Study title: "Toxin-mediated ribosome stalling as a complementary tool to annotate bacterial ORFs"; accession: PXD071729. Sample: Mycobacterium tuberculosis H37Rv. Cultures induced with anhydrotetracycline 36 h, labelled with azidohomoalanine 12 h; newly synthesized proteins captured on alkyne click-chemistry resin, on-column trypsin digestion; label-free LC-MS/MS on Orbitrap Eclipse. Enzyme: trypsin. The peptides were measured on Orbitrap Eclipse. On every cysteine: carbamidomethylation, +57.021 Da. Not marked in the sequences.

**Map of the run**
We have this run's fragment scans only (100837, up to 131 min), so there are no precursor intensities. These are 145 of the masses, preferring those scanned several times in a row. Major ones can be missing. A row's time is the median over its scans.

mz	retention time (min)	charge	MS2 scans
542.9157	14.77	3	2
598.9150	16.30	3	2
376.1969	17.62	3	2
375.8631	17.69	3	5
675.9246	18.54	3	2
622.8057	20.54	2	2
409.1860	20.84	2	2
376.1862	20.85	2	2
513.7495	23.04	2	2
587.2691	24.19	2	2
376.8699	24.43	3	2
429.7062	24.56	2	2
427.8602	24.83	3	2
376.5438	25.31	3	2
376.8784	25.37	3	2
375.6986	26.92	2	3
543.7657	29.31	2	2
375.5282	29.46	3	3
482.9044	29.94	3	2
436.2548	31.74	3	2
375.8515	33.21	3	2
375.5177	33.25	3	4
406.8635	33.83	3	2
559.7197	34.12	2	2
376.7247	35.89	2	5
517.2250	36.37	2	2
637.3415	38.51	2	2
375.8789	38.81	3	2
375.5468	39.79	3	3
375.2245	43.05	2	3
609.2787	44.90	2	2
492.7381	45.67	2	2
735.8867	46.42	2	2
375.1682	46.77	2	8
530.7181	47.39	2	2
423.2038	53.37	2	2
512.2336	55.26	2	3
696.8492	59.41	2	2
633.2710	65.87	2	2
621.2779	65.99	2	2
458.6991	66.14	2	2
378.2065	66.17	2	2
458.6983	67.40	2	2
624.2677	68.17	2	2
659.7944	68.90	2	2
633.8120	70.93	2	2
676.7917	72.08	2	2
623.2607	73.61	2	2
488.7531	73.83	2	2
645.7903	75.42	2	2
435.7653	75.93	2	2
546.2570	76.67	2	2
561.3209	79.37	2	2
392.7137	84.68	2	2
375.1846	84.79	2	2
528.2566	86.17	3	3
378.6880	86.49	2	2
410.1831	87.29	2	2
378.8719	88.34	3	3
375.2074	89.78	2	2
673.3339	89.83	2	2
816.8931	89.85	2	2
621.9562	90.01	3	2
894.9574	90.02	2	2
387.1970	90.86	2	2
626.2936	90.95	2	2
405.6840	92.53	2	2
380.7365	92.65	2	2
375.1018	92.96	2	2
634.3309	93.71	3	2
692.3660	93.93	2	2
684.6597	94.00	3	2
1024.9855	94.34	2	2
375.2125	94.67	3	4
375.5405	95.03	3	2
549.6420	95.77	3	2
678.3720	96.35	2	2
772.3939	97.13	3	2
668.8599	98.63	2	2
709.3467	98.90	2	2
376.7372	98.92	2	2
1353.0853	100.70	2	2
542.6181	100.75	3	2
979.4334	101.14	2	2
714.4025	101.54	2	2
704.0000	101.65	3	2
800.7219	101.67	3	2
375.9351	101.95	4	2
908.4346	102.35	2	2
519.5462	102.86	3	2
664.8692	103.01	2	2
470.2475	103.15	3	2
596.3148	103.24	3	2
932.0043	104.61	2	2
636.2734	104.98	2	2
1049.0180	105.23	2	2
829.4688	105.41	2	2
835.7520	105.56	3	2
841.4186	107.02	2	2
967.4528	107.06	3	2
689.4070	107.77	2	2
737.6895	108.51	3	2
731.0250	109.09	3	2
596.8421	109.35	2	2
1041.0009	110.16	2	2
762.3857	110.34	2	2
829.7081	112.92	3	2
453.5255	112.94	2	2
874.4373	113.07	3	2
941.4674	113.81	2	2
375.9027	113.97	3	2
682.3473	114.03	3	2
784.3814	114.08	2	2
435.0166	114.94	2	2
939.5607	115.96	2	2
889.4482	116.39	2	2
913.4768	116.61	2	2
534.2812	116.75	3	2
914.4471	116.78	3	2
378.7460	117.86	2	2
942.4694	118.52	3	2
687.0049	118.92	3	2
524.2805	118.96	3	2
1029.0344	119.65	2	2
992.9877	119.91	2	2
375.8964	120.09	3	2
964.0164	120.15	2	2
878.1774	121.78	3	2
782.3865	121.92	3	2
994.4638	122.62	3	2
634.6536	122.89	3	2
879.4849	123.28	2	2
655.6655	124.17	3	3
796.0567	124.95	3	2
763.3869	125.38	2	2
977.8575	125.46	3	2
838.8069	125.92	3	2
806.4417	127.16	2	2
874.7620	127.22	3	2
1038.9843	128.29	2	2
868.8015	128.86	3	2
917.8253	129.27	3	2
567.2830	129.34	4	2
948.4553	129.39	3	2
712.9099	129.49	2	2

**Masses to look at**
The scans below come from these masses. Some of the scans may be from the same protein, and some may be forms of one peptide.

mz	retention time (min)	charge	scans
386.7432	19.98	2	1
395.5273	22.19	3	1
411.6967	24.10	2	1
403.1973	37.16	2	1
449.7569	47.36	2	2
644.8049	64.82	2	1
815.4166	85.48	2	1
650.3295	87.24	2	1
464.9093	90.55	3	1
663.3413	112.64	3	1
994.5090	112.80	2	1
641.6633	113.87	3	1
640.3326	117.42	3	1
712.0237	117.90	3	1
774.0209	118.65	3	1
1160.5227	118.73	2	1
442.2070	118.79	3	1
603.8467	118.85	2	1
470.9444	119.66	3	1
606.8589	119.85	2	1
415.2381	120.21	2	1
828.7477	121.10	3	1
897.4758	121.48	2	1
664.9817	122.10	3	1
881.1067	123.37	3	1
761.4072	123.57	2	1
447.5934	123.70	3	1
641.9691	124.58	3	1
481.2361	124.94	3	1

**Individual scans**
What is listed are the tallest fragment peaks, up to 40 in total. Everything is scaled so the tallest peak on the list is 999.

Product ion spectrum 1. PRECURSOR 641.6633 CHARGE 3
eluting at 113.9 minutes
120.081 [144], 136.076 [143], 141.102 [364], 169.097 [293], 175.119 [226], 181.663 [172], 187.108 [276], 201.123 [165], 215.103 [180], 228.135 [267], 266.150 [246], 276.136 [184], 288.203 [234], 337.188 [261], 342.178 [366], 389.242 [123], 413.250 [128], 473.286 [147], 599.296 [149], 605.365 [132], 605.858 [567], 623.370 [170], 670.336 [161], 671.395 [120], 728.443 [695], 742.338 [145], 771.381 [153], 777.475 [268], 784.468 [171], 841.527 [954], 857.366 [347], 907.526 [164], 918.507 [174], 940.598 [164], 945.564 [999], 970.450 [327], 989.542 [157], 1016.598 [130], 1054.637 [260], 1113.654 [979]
Fragment ions:
175.119,y1
599.296,y4
670.336,y5
771.381,y6
201.123,b2
136.076,Imm-Y
Peptide: LSVVRPADANETAYAW(+3.99)R
Estimated probability: 40%
Protein: Transketolase (tkt, P9WG25), if the peptide is right

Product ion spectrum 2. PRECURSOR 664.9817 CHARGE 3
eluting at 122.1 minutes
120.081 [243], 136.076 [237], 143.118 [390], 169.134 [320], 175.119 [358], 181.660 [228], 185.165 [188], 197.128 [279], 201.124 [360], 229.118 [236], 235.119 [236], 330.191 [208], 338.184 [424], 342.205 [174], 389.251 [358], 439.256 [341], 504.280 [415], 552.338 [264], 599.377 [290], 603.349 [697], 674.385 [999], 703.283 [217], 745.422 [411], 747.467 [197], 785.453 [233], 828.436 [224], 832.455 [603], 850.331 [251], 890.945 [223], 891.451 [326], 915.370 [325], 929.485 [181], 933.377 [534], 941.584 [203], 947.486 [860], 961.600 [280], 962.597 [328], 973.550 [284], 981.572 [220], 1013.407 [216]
Fragment ions:
175.119,y1
389.251,y3
504.280,y4
603.349,y5
674.385,y6
745.422,y7
832.455,y8
947.486,y9
235.119,b2
703.283,b5
933.377,b7
915.370,b7-H2O
201.124,int. ID-CO
229.118,int. ID
136.076,Imm-Y
Peptide: HPDYW(+3.99)TEIDSAAVDTIR
Estimated probability: 85%
Protein: Transketolase (tkt, P9WG25)

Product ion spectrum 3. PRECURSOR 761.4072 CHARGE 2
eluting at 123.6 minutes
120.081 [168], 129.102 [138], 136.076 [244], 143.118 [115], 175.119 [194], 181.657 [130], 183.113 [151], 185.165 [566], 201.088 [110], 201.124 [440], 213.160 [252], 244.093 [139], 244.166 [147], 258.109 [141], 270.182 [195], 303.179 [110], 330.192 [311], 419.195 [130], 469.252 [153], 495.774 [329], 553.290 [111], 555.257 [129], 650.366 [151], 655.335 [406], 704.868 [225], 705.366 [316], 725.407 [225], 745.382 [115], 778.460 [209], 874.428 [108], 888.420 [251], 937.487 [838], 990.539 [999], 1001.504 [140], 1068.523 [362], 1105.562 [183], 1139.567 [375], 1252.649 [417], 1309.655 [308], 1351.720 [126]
Fragment ions:
175.119,y1
650.366,y5
778.460,y6
990.539,y8
495.774,y8++
1105.562,y9
553.290,y9++
1252.649,y10
1309.655,y11
655.335,y11++
704.868,y12++
213.160,b2
270.182,b3
185.165,a2
419.195,int. VGFD
120.081,Imm-F
705.366,y12++ isotope
Peptide: IVGFDPDKTFQVR
Estimated probability: 99%
Protein: Transketolase (tkt, P9WG25)

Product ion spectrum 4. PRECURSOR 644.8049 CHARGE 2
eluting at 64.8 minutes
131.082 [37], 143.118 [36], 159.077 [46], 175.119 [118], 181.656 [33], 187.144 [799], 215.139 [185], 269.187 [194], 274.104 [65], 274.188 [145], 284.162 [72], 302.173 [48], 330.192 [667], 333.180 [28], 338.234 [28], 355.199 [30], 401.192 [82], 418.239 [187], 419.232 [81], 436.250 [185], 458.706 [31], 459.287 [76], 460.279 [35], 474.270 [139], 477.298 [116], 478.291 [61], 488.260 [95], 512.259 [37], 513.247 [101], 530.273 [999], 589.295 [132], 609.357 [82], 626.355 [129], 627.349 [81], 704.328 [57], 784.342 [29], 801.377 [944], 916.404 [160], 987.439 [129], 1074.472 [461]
Fragment ions:
175.119,y1
274.188,y2
474.270,y4
589.295,y5
704.328,y6
801.377,y7
401.192,y7++
916.404,y8
458.706,y8++
987.439,y9
1074.472,y10
215.139,b2
302.173,b3
784.342,y7-NH3
284.162,b3-H2O
355.199,b4-H2O
187.144,a2
131.082,int. SA-CO
159.077,int. SA
274.104,int. SAD
Peptide: TLSADPDDAEVR
Estimated probability: 99%
Protein: Probable diacyglycerol O-acyltransferase tgs2 (tgs2, P9WKC7)

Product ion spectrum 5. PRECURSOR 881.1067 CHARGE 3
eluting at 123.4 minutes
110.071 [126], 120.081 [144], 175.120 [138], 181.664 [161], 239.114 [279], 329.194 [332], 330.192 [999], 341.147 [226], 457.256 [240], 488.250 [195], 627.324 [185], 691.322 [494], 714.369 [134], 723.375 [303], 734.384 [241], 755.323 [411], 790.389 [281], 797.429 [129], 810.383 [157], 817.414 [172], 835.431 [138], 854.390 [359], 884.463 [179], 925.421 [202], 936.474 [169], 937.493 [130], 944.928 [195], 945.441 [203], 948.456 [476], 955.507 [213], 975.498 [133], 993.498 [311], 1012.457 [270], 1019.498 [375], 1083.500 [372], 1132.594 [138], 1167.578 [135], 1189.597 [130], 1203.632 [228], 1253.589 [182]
Fragment ions:
175.120,y1
755.323,y7
854.390,y8
925.421,y9
1012.457,y10
1083.500,y11
1253.589,y13
691.322,y14++
239.114,b2
734.384,b7
835.431,b8
936.474,b9
993.498,b10
1203.632,b12
723.375,b15++
790.389,y8-CH4SO
948.456,y10-CH4SO
1019.498,y11-CH4SO
1189.597,y13-CH4SO
817.414,b8-H2O
975.498,b10-H2O
488.250,b10-H2O++
714.369,b15-H2O++
110.071,Imm-H
Peptide: HTPGVEITTGPLGQGLASAVGM(+15.99)AM(+15.99)ASR
Estimated probability: 99%
Protein: Transketolase (tkt, P9WG25)

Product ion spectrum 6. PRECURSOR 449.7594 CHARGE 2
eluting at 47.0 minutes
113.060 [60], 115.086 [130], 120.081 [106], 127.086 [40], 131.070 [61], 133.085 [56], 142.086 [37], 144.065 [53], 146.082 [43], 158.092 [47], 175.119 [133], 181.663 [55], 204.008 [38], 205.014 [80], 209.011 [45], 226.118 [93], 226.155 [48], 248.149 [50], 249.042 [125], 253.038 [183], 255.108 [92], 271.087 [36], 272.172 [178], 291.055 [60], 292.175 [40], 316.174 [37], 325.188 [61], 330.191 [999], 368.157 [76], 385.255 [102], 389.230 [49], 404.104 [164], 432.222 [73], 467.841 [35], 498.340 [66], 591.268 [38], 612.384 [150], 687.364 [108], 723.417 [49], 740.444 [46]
Fragment ions:
175.119,y1
272.172,y2
385.255,y3
498.340,y4
612.384,y5
740.444,y6
158.092,y1-NH3
723.417,y6-NH3
Peptide: ASQNLIPR
Estimated probability: 99%
Protein: Uncharacterized HTH-type transcriptional regulator Rv0043c (Rv0043c, P9WMG9)

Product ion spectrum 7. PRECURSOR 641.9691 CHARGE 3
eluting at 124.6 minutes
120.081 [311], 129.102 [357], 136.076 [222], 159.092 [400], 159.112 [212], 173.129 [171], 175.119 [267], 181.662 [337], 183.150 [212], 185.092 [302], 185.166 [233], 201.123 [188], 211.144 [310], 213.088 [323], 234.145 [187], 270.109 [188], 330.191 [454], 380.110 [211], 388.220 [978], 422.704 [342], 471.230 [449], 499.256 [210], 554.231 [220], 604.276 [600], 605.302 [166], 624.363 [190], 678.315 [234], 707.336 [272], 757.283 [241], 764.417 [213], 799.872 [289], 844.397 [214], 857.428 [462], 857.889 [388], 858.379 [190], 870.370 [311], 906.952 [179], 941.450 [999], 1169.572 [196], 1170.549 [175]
Fragment ions:
234.145,y2
388.220,y4
707.336,y6
844.397,y7
422.704,y7++
941.450,y8
471.230,y8++
1169.572,y10
678.315,y12++
799.872,y14++
604.276,y16+++
211.144,b2
870.370,b8
129.102,y1-H2O
499.256,y5-H2O
183.150,a2
185.092,int. PD-CO
213.088,int. PD
270.109,int. PDG
159.092,Imm-W
Peptide: LPDGWDADLPHW(+3.99)EPGSK
Estimated probability: 90%
Protein: Transketolase (tkt, P9WG25)

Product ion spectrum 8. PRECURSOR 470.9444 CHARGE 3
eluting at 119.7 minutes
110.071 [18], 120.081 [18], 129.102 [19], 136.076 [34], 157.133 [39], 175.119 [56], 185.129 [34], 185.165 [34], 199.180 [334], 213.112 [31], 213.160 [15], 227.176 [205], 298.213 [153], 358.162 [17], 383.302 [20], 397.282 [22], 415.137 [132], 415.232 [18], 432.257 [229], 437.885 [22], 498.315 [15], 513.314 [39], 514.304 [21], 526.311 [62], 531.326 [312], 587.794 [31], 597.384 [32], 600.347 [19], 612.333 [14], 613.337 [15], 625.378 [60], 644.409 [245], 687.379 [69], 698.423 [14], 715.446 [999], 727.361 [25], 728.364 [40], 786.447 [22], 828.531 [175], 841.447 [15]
Fragment ions:
175.119,y1
513.314,y4
600.347,y5
687.379,y6
786.447,y7
526.311,b6
625.378,b7
498.315,a6
597.384,a7
Peptide: RGGIAAVVSSPLQR
Estimated probability: 90%
Protein: Bifunctional protein Rv2228c (Rv2228c, P9WLH5)

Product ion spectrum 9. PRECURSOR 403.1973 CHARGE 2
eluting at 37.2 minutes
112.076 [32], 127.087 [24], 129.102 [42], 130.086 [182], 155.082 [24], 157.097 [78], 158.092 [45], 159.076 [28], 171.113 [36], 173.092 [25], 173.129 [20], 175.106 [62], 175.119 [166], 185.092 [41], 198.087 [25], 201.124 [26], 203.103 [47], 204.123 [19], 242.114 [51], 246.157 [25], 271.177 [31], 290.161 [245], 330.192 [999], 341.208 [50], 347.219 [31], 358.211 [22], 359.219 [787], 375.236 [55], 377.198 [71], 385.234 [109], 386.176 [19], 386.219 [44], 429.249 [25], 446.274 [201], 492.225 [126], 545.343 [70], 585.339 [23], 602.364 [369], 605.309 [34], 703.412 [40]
Fragment ions:
175.119,y1
246.157,y2
377.198,y3
492.225,y4
605.309,y5
158.092,y1-NH3
173.092,a2
Peptide: EAIDMAR
Estimated probability: 90%
Protein: Ribosomal silencing factor RsfS (rsfS, O86327)
Looks chimeric with: TTGVASLR/2 at m/z 402.73, with b2 203.103, y3 375.236, y4 446.274, y5 545.343, y6 602.364, y7 703.412

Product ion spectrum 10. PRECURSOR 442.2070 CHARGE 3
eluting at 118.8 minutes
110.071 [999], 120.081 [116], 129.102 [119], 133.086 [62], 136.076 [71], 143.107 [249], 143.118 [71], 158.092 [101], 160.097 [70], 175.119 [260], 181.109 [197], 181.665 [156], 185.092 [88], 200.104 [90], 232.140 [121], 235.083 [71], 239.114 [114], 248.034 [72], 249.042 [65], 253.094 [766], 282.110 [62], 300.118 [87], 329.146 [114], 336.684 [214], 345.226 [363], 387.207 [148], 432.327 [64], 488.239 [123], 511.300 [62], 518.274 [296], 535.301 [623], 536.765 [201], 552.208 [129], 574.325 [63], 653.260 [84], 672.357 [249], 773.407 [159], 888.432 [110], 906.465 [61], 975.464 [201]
Fragment ions:
175.119,y1
232.140,y2
345.226,y3
535.301,y4
672.357,y5
336.684,y5++
773.407,y6
387.207,y6++
888.432,y7
975.464,y8
488.239,y8++
536.765,y9++
253.094,b2
552.208,b5
653.260,b6
158.092,y1-NH3
518.274,y4-NH3
235.083,b2-H2O
185.092,int. PS
239.114,int. TH
282.110,int. DPS-H2O
300.118,int. DPS
110.071,Imm-H
Peptide: HDPSDTHW(+3.99)LGR
Estimated probability: 90%
Protein: Transketolase (tkt, P9WG25)

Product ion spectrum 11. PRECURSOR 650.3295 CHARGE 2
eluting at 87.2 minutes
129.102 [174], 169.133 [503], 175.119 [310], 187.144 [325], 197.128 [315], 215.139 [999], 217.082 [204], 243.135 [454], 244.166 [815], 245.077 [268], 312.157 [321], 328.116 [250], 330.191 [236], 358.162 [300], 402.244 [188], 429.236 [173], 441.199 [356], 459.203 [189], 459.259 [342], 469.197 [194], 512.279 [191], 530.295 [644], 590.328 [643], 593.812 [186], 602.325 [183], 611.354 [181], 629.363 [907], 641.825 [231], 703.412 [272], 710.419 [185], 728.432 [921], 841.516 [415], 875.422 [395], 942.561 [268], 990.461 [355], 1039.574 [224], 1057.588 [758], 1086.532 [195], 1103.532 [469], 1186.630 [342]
Fragment ions:
175.119,y1
402.244,y4
602.325,y6
875.422,y9
1103.532,y11
197.128,b2
169.133,a2
Peptide: PVLDGTDAEGVAR
Estimated probability: 99%
Protein: Transketolase (tkt, P9WG25)

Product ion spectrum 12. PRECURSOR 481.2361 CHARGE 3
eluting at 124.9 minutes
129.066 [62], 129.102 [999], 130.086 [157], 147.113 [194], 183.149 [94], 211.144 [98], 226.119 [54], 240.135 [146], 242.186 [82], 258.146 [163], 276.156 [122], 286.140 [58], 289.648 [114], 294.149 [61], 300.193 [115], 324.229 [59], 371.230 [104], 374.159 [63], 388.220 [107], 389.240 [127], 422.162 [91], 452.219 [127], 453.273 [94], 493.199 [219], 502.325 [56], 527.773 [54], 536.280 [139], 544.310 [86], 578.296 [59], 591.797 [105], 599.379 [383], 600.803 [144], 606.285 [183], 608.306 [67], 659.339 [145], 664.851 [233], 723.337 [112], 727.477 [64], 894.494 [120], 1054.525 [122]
Fragment ions:
147.113,y1
294.149,y2
452.219,y4
608.306,y6
723.337,y7
422.162,b3
493.199,b4
606.285,b5
129.102,y1-H2O
130.086,y1-NH3
388.220,y4-CH4SO
544.310,y6-CH4SO
659.339,y7-CH4SO
240.135,int. VSA-H2O
258.146,int. VSA
286.140,int. IDG
Peptide: M(+15.99)HHALIDGVSAM(+15.99)K
Estimated probability: 99%
Protein: Probable diacyglycerol O-acyltransferase tgs2 (tgs2, P9WKC7)

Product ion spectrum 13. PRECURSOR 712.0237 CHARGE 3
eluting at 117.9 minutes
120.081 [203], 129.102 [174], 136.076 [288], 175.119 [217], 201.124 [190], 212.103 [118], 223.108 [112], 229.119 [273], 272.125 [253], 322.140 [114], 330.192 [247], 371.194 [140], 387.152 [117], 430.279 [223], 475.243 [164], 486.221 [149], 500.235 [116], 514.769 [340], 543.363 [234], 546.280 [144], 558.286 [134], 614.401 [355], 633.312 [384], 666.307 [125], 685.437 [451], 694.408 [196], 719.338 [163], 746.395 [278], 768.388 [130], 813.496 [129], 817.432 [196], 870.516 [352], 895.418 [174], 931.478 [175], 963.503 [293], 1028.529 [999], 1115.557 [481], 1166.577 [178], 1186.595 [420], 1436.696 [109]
Fragment ions:
175.119,y1
475.243,y3
546.280,y4
633.312,y5
746.395,y6
817.432,y7
931.478,y8
1028.529,y9
514.769,y9++
1115.557,y10
558.286,y10++
1186.595,y11
1436.696,y13
768.388,y14++
229.119,b2
500.235,b5
201.124,a2
212.103,int. PN
272.125,int. VDG
322.140,int. SYA
371.194,int. VDGV
387.152,int. DVDG
136.076,Imm-Y
Peptide: LDVDGVVSYASPNALSAYHR
Estimated probability: 99%
Protein: Sensor histidine kinase PdtaS (pdtaS, P9WGL5)
Looks chimeric with: AGDTVLIHSGTGGVGQAAIAIAR/3 at m/z 712.39, with y4 430.279, y5 543.363, y6 614.401, y7 685.437, y8 813.496, y9 870.516, b13 1166.577

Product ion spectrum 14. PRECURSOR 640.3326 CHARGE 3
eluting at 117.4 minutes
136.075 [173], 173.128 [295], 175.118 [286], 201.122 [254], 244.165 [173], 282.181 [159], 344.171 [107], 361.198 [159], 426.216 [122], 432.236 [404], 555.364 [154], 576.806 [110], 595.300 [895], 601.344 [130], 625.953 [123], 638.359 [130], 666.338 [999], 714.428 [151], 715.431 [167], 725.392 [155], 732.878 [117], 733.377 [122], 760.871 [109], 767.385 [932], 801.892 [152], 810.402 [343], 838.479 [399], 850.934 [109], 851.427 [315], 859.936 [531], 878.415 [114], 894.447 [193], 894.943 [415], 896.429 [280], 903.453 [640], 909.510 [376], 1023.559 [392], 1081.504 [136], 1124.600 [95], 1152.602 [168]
Fragment ions:
175.118,y1
361.198,y2
432.236,y3
595.300,y4
666.338,y5
767.385,y6
896.429,y7
1081.504,y9
760.871,y13++
810.402,y14++
859.936,y15++
903.453,y16++
201.122,b2
555.364,b5
838.479,b8
909.510,b9
1023.559,b10
1152.602,b11
576.806,b11++
344.171,y2-NH3
878.415,y7-H2O
801.892,y14-NH3++
850.934,y15-H2O++
851.427,y15-NH3++
894.447,y16-H2O++
894.943,y16-NH3++
282.181,b3-H2O
173.128,a2
136.075,Imm-Y
Peptide: LSVVRPADANETAYAWR
Estimated probability: 99%
Protein: Transketolase (tkt, P9WG25)

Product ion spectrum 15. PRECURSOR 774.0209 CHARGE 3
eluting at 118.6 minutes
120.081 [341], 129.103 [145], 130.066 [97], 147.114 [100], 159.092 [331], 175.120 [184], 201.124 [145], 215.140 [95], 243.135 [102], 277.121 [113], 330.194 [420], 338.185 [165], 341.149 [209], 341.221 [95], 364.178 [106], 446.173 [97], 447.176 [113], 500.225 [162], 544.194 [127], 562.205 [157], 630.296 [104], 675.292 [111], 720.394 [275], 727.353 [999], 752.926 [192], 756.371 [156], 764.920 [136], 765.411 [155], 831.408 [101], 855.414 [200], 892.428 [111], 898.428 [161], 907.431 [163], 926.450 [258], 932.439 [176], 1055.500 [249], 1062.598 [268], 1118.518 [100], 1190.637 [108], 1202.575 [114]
Fragment ions:
175.120,y1
338.185,y2
630.296,y4
727.353,y5
364.178,y5++
855.414,y6
926.450,y7
1055.500,y8
1202.575,y9
932.439,b8
1118.518,b9
215.140,int. LE-CO
243.135,int. LE
277.121,int. FE
500.225,int. PCLE
120.081,Imm-F
159.092,Imm-W
Peptide: VVSM(+15.99)PCLEWFEAQPYEYR
Estimated probability: 99%
Protein: Transketolase (tkt, P9WG25)

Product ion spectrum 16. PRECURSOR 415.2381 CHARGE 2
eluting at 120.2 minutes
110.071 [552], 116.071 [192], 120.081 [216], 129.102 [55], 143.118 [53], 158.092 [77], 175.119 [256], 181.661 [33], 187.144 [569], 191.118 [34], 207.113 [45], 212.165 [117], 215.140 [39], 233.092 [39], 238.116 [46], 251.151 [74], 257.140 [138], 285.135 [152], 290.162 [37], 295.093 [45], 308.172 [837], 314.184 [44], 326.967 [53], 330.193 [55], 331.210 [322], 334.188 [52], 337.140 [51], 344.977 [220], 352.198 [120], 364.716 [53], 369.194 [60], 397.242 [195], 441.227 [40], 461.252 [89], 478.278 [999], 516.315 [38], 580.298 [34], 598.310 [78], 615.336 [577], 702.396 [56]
Fragment ions:
175.119,y1
331.210,y3
478.278,y4
615.336,y5
308.172,y5++
364.716,y6++
215.140,b2
352.198,b3
158.092,y1-NH3
314.184,y3-NH3
461.252,y4-NH3
598.310,y5-NH3
334.188,b3-H2O
187.144,a2
251.151,int. LH
257.140,int. HF-CO
285.135,int. HF
441.227,int. HFGV
110.071,Imm-H
120.081,Imm-F
Peptide: TLHFGVR
Estimated probability: 99%
Protein: Transketolase (tkt, P9WG25)

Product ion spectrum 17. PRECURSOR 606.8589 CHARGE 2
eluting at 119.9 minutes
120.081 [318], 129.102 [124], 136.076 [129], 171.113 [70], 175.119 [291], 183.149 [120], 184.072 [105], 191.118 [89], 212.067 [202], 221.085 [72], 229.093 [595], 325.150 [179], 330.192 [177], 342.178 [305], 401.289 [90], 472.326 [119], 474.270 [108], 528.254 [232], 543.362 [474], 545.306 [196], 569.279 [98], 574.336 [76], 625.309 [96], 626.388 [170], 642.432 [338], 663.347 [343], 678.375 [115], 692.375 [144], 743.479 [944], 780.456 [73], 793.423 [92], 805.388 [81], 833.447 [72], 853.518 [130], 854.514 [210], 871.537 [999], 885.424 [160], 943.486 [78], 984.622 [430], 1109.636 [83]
Fragment ions:
175.119,y1
401.289,y3
472.326,y4
543.362,y5
642.432,y6
743.479,y7
871.537,y8
984.622,y9
229.093,b2
342.178,b3
854.514,y8-NH3
212.067,b2-NH3
325.150,b3-NH3
171.113,int. VA
Peptide: NNLQTVAALLR
Estimated probability: 99%
Protein: Sensor histidine kinase PdtaS (pdtaS, P9WGL5)
Looks chimeric with: RAQGDPPYVAVPYLDR/3 at m/z 606.32, with b5 528.254, b6 625.309, y5 663.347, b8 885.424

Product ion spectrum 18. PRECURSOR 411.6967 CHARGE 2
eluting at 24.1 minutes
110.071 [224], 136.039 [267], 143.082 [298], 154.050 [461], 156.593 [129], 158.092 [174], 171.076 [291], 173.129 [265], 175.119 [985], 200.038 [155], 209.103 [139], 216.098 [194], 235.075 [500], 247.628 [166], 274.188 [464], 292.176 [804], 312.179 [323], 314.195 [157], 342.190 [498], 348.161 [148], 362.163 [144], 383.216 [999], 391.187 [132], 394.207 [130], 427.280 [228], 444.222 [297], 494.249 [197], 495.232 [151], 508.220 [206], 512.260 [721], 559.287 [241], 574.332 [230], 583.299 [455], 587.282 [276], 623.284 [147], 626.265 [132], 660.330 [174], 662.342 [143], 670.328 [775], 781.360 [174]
Fragment ions:
175.119,y1
508.220,y4
158.092,y1-NH3
444.222,y4-CH4SO
Peptide: EAIDM(+15.99)AR at M+1
Estimated probability: 35%
Protein: Ribosomal silencing factor RsfS (rsfS, O86327), if the peptide is right

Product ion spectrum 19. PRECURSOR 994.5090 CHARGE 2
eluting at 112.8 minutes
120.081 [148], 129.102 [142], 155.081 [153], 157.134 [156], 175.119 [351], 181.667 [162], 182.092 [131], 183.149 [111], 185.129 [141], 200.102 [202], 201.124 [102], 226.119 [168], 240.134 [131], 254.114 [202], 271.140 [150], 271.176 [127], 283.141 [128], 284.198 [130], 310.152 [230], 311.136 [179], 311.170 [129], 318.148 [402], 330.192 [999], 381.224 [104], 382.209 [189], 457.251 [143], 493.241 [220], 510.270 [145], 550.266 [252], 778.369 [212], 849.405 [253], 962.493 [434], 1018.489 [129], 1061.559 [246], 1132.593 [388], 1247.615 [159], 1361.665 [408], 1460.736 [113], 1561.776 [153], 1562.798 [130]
Fragment ions:
175.119,y1
778.369,y7
849.405,y8
962.493,y9
1061.559,y10
1132.593,y11
1247.615,y12
1361.665,y13
1460.736,y14
1561.776,y15
200.102,b2
271.140,b3
271.176,y2-NH3
182.092,b2-H2O
254.114,b3-NH3
310.152,b4-H2O
311.136,b4-NH3
510.270,b6-H2O
157.134,int. LA-CO
185.129,int. LA
201.124,int. VT
284.198,int. AVL
Peptide: QAAGVTVNDAVLAMCAGALR
Estimated probability: 99%
Protein: Probable diacyglycerol O-acyltransferase tgs2 (tgs2, P9WKC7)

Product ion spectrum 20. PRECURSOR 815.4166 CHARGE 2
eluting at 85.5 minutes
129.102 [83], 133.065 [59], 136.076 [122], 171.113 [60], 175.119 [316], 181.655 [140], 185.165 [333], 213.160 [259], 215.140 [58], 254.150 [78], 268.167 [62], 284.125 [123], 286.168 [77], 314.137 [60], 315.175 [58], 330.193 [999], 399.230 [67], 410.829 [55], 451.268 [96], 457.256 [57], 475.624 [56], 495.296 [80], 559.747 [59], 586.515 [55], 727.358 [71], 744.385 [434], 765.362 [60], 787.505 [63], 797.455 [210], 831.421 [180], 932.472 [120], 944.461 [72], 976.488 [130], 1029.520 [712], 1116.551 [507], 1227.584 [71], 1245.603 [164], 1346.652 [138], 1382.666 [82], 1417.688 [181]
Fragment ions:
175.119,y1
744.385,y7
831.421,y8
932.472,y9
1029.520,y10
1116.551,y11
1245.603,y12
1346.652,y13
1417.688,y14
213.160,b2
727.358,y7-NH3
1227.584,y12-H2O
185.165,a2
171.113,int. VA
314.137,int. ESP
Peptide: IVATESPTSPGWTGAR
Estimated probability: 99%
Protein: Bifunctional protein Rv2228c (Rv2228c, P9WLH5)

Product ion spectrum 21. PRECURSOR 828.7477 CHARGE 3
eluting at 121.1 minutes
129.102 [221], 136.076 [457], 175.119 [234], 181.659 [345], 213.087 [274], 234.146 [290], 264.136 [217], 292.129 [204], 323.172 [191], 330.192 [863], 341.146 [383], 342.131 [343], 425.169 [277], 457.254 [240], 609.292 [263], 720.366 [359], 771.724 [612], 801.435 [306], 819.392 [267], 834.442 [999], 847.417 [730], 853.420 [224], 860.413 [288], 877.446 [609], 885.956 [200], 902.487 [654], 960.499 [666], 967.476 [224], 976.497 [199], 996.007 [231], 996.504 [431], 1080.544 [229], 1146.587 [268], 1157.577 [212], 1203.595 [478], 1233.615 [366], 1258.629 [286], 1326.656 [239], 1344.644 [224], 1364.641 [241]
Fragment ions:
234.146,y2
834.442,y8
1157.577,y11
1258.629,y12
885.956,y17++
967.476,y18++
996.007,y19++
771.724,y23+++
129.102,y1-H2O
877.446,y17-NH3++
860.413,b18-H2O++
292.129,int. AGY
323.172,int. PGPA
136.076,Imm-Y
996.504,y19++ isotope
Peptide: GNPGPAGYGAVVWTADHSTVLAESK
Estimated probability: 90%
Protein: Bifunctional protein Rv2228c (Rv2228c, P9WLH5)

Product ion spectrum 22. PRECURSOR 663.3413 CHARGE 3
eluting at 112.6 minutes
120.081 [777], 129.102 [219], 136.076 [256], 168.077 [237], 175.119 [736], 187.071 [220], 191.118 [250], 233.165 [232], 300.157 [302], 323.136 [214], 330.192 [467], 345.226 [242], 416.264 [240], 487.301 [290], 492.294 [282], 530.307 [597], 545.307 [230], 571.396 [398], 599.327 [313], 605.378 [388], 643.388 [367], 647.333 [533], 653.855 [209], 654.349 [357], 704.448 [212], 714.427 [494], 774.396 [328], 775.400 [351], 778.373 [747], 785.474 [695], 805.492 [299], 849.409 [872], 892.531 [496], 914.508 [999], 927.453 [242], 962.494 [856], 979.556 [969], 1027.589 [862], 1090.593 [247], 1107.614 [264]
Same neutral mass as scan 19, at another charge and at about the same time. The peaks in common include that scan's y1, y7, y8 and y9.
Fragment ions:
175.119,y1
416.264,y4
487.301,y5
647.333,y6
778.373,y7
849.409,y8
962.494,y9
927.453,b10
Peptide: QAAGVTVNDAVLAMCAGALR
Estimated probability: 90%
Protein: Probable diacyglycerol O-acyltransferase tgs2 (tgs2, P9WKC7)
Looks chimeric with: FAQSSTVLFLGR/2 at m/z 663.37, with y3 345.226, y4 492.294, y5 605.378, y6 704.448, y7 805.492, y8 892.531, y9 979.556, y10 1107.614

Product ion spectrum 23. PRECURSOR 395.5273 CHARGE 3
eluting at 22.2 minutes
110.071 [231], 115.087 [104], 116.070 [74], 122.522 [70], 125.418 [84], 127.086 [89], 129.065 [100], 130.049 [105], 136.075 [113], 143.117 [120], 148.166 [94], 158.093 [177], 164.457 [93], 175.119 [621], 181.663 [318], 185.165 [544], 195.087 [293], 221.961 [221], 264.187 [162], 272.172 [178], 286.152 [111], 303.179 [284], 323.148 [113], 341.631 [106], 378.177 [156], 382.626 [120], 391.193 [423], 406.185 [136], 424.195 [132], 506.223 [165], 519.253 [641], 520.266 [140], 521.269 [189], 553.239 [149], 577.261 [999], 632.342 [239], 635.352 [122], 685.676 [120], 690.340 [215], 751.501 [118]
Fragment ions:
175.119,y1
303.179,y2
519.253,y4
632.342,y5
195.087,b2
323.148,b3
424.195,b4
553.239,b5
158.093,y1-NH3
286.152,y2-NH3
406.185,b4-H2O
110.071,Imm-H
Peptide: HGQTELSEQR
Estimated probability: 99%
Protein: Bifunctional protein Rv2228c (Rv2228c, P9WLH5)

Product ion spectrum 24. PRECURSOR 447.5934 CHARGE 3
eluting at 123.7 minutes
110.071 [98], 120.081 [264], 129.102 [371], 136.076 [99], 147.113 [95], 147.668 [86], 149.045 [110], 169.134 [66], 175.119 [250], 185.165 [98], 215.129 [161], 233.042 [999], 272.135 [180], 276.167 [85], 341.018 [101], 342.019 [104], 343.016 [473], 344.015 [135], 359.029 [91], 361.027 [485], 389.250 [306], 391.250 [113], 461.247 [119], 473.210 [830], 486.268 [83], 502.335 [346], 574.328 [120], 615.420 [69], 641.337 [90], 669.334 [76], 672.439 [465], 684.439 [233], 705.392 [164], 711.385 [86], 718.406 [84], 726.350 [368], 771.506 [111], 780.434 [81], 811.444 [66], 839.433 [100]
Fragment ions:
175.119,y1
276.167,y2
389.250,y3
502.335,y4
615.420,y5
672.439,y6
771.506,y7
272.135,b2
473.210,b5
669.334,b7
726.350,b8
839.433,b9
641.337,a7
811.444,a9
Peptide: RN(+0.98)GSGPVGLILTR
Estimated probability: 90%
Protein: Transketolase (tkt, P9WG25)

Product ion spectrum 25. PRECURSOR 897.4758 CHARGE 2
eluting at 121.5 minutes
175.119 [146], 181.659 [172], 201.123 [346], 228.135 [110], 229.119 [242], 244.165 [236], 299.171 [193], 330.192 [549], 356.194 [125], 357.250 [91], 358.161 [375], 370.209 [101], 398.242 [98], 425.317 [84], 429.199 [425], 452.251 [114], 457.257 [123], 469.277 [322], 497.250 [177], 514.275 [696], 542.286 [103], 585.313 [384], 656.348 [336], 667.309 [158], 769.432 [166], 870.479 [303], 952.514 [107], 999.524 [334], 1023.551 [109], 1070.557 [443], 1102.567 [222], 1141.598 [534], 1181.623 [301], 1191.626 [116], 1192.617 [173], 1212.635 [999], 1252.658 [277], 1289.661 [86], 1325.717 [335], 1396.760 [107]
Fragment ions:
244.165,y2
357.250,y3
952.514,y8
1023.551,y9
1181.623,y11
1252.658,y12
229.119,b2
358.161,b3
429.199,b4
542.286,b5
201.123,a2
Peptide: DLEALAGTAYTTVMLPK
Estimated probability: 99%
Protein: Citrate lyase subunit beta-like protein (citE, P9WPE1)
Looks chimeric with: AVLNAIAAAETLAAPGANR/2 at m/z 897.50, with y1 175.119, b4 398.242, b5 469.277, y5 514.275, y6 585.313, y7 656.348, y8 769.432, y9 870.479, y10 999.524, y11 1070.557, y12 1141.598, y13 1212.635, y14 1325.717, y15 1396.760

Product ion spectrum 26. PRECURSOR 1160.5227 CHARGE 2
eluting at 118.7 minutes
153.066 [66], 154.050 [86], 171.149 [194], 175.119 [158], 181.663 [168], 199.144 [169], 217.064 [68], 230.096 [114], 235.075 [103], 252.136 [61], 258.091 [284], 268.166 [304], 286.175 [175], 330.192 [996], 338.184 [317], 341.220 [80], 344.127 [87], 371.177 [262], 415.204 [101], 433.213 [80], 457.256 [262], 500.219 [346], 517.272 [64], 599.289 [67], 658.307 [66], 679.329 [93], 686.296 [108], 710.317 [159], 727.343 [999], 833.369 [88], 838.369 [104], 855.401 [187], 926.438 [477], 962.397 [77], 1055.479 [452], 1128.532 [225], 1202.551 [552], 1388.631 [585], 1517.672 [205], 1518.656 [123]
Same neutral mass as scan 15, in a different charge state and at about the same time. Shared peaks include that scan's y1, y2, y5, y6, y7, y8 and y9.
Fragment ions:
175.119,y1
338.184,y2
727.343,y5
855.401,y6
926.438,y7
1055.479,y8
1202.551,y9
1388.631,y10
1517.672,y11
199.144,b2
286.175,b3
433.213,b4
710.317,y5-NH3
838.369,y6-NH3
268.166,b3-H2O
415.204,b4-H2O
171.149,a2
1128.532,parent-CH4SO++
217.064,int. SM(+15.99)-H2O
230.096,int. PC-CO
235.075,int. SM(+15.99)
258.091,int. PC
371.177,int. PCL
500.219,int. PCLE
686.296,int. PCLEW
833.369,int. PCLEWF
Peptide: VVSM(+15.99)PCLEWFEAQPYEYR
Estimated probability: 99%
Protein: Transketolase (tkt, P9WG25)

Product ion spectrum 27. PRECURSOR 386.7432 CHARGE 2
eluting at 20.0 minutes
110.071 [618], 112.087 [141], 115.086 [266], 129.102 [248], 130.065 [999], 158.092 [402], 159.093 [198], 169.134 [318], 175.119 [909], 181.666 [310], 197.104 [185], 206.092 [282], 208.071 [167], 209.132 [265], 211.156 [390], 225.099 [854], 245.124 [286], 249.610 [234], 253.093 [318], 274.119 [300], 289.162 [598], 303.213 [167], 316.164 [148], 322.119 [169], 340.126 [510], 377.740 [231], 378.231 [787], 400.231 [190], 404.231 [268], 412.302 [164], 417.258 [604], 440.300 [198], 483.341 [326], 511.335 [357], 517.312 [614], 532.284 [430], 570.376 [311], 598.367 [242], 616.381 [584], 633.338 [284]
Fragment ions:
175.119,y1
404.231,y4
517.312,y5
616.381,y6
440.300,b4
511.335,b5
598.367,b6
158.092,y1-NH3
245.124,y2-NH3
316.164,y3-NH3
412.302,a4
483.341,a5
570.376,a6
377.740,parent-H2O++
378.231,parent-NH3++
112.087,Imm-R-NH3
Peptide: RVLAASR
Estimated probability: 99%
Protein: Citrate lyase subunit beta-like protein (citE, P9WPE1)
Looks chimeric with: SHDWTDNRK/3 at m/z 386.85, with b2 225.099, y2 303.213, b3 340.126, y3 417.258, y4 532.284, y5 633.338

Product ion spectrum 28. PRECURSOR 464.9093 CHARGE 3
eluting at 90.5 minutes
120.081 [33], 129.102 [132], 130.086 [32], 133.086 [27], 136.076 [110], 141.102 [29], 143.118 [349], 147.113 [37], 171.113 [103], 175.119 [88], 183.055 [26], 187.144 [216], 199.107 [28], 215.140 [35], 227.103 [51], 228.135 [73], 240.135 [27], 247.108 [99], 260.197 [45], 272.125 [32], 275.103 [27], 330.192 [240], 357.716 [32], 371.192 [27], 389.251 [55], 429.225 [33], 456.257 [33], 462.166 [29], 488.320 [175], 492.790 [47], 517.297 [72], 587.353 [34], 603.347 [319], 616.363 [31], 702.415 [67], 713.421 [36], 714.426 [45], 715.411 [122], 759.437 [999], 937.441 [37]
Fragment ions:
147.113,y1
389.251,y3
937.441,y9
129.102,y1-H2O
130.086,y1-NH3
Peptide: IQTISASMDGNKK
Estimated probability: 70%
Not ruled out: EYDPELKPATTK at M+1 (confidence 15%)
Different peptides fit this precursor.
Protein: Probable diacyglycerol O-acyltransferase tgs2 (tgs2, P9WKC7), if the peptide is right

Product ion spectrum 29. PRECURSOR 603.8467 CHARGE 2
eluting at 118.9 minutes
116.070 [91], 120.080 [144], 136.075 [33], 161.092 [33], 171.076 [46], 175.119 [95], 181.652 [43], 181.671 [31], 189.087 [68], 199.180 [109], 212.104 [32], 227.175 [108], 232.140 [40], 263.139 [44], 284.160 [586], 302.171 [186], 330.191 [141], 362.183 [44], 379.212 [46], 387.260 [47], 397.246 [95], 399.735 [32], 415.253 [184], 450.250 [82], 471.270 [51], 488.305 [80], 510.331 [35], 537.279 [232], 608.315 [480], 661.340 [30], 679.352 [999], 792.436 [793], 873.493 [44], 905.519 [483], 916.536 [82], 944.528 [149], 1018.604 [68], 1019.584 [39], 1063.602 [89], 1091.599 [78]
Fragment ions:
175.119,y1
232.140,y2
379.212,y3
450.250,y4
537.279,y5
608.315,y6
679.352,y7
792.436,y8
905.519,y9
1018.604,y10
189.087,b2
302.171,b3
415.253,b4
362.183,y3-NH3
661.340,y7-H2O
171.076,b2-H2O
284.160,b3-H2O
397.246,b4-H2O
510.331,b5-H2O
161.092,a2
387.260,a4
199.180,int. IL-CO
227.175,int. IL
120.080,Imm-F
Peptide: STILLAASAFGR
Estimated probability: 99%
Protein: Citrate lyase subunit beta-like protein (citE, P9WPE1)

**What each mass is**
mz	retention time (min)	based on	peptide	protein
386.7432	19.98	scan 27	RVLAASR	citE
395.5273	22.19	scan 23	HGQTELSEQR	Rv2228c
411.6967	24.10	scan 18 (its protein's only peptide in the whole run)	EAIDM(+15.99)AR at M+1 (only a guess)	rsfS, if the peptide is right (rests on one peptide)
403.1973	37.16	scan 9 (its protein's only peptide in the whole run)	EAIDMAR	rsfS (rests on one peptide)
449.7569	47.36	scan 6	ASQNLIPR	Rv0043c
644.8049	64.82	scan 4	TLSADPDDAEVR	tgs2
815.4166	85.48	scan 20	IVATESPTSPGWTGAR	Rv2228c
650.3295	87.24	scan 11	PVLDGTDAEGVAR	tkt
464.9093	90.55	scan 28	IQTISASMDGNKK (uncertain)	tgs2, if the peptide is right
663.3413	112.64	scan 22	QAAGVTVNDAVLAMCAGALR	tgs2
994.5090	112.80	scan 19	QAAGVTVNDAVLAMCAGALR	tgs2
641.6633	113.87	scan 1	LSVVRPADANETAYAW(+3.99)R (only a guess)	tkt, if the peptide is right
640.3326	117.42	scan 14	LSVVRPADANETAYAWR	tkt
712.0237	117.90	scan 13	LDVDGVVSYASPNALSAYHR	pdtaS
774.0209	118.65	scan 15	VVSM(+15.99)PCLEWFEAQPYEYR	tkt
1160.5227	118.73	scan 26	VVSM(+15.99)PCLEWFEAQPYEYR	tkt
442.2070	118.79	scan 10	HDPSDTHW(+3.99)LGR	tkt
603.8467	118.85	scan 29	STILLAASAFGR	citE
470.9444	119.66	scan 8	RGGIAAVVSSPLQR	Rv2228c
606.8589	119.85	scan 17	NNLQTVAALLR	pdtaS
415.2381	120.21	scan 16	TLHFGVR	tkt
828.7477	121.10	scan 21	GNPGPAGYGAVVWTADHSTVLAESK	Rv2228c
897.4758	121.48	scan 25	DLEALAGTAYTTVMLPK	citE
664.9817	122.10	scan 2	HPDYW(+3.99)TEIDSAAVDTIR	tkt
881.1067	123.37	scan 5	HTPGVEITTGPLGQGLASAVGM(+15.99)AM(+15.99)ASR	tkt
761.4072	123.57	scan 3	IVGFDPDKTFQVR	tkt
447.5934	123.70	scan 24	RN(+0.98)GSGPVGLILTR	tkt
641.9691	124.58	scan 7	LPDGWDADLPHW(+3.99)EPGSK	tkt
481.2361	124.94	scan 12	M(+15.99)HHALIDGVSAM(+15.99)K	tgs2

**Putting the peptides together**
- Scans 2, 3, 5, 7, 10, 11, 14, 15, 16, 24 and 26: 10 peptides of Transketolase (tkt, P9WG25). These scans cover residues 15-31, 66-76, 124-150, 298-310, 357-373, 434-440, 518-534, 540-552, 556-568 and 615-632 of its 700 residues. Scan 1 may belong here too.
- Scans 4, 12, 19 and 22: 3 peptides of Probable diacyglycerol O-acyltransferase tgs2 (tgs2, P9WKC7). These scans cover residues 137-149, 154-165 and 252-271 of its 454 residues. Scan 28 may belong here too.
- Scans 8, 20, 21 and 23: 4 peptides of Bifunctional protein Rv2228c (Rv2228c, P9WLH5). These scans cover residues 13-37, 146-161, 172-181 and 209-222 of its 364 residues.
- Scans 13 and 17: 2 peptides of Sensor histidine kinase PdtaS (pdtaS, P9WGL5). These scans cover residues 184-203 and 307-317 of its 501 residues.
- Scans 25, 27 and 29: 3 peptides of Citrate lyase subunit beta-like protein (citE, P9WPE1). These scans cover residues 76-92, 164-175 and 233-239 of its 273 residues.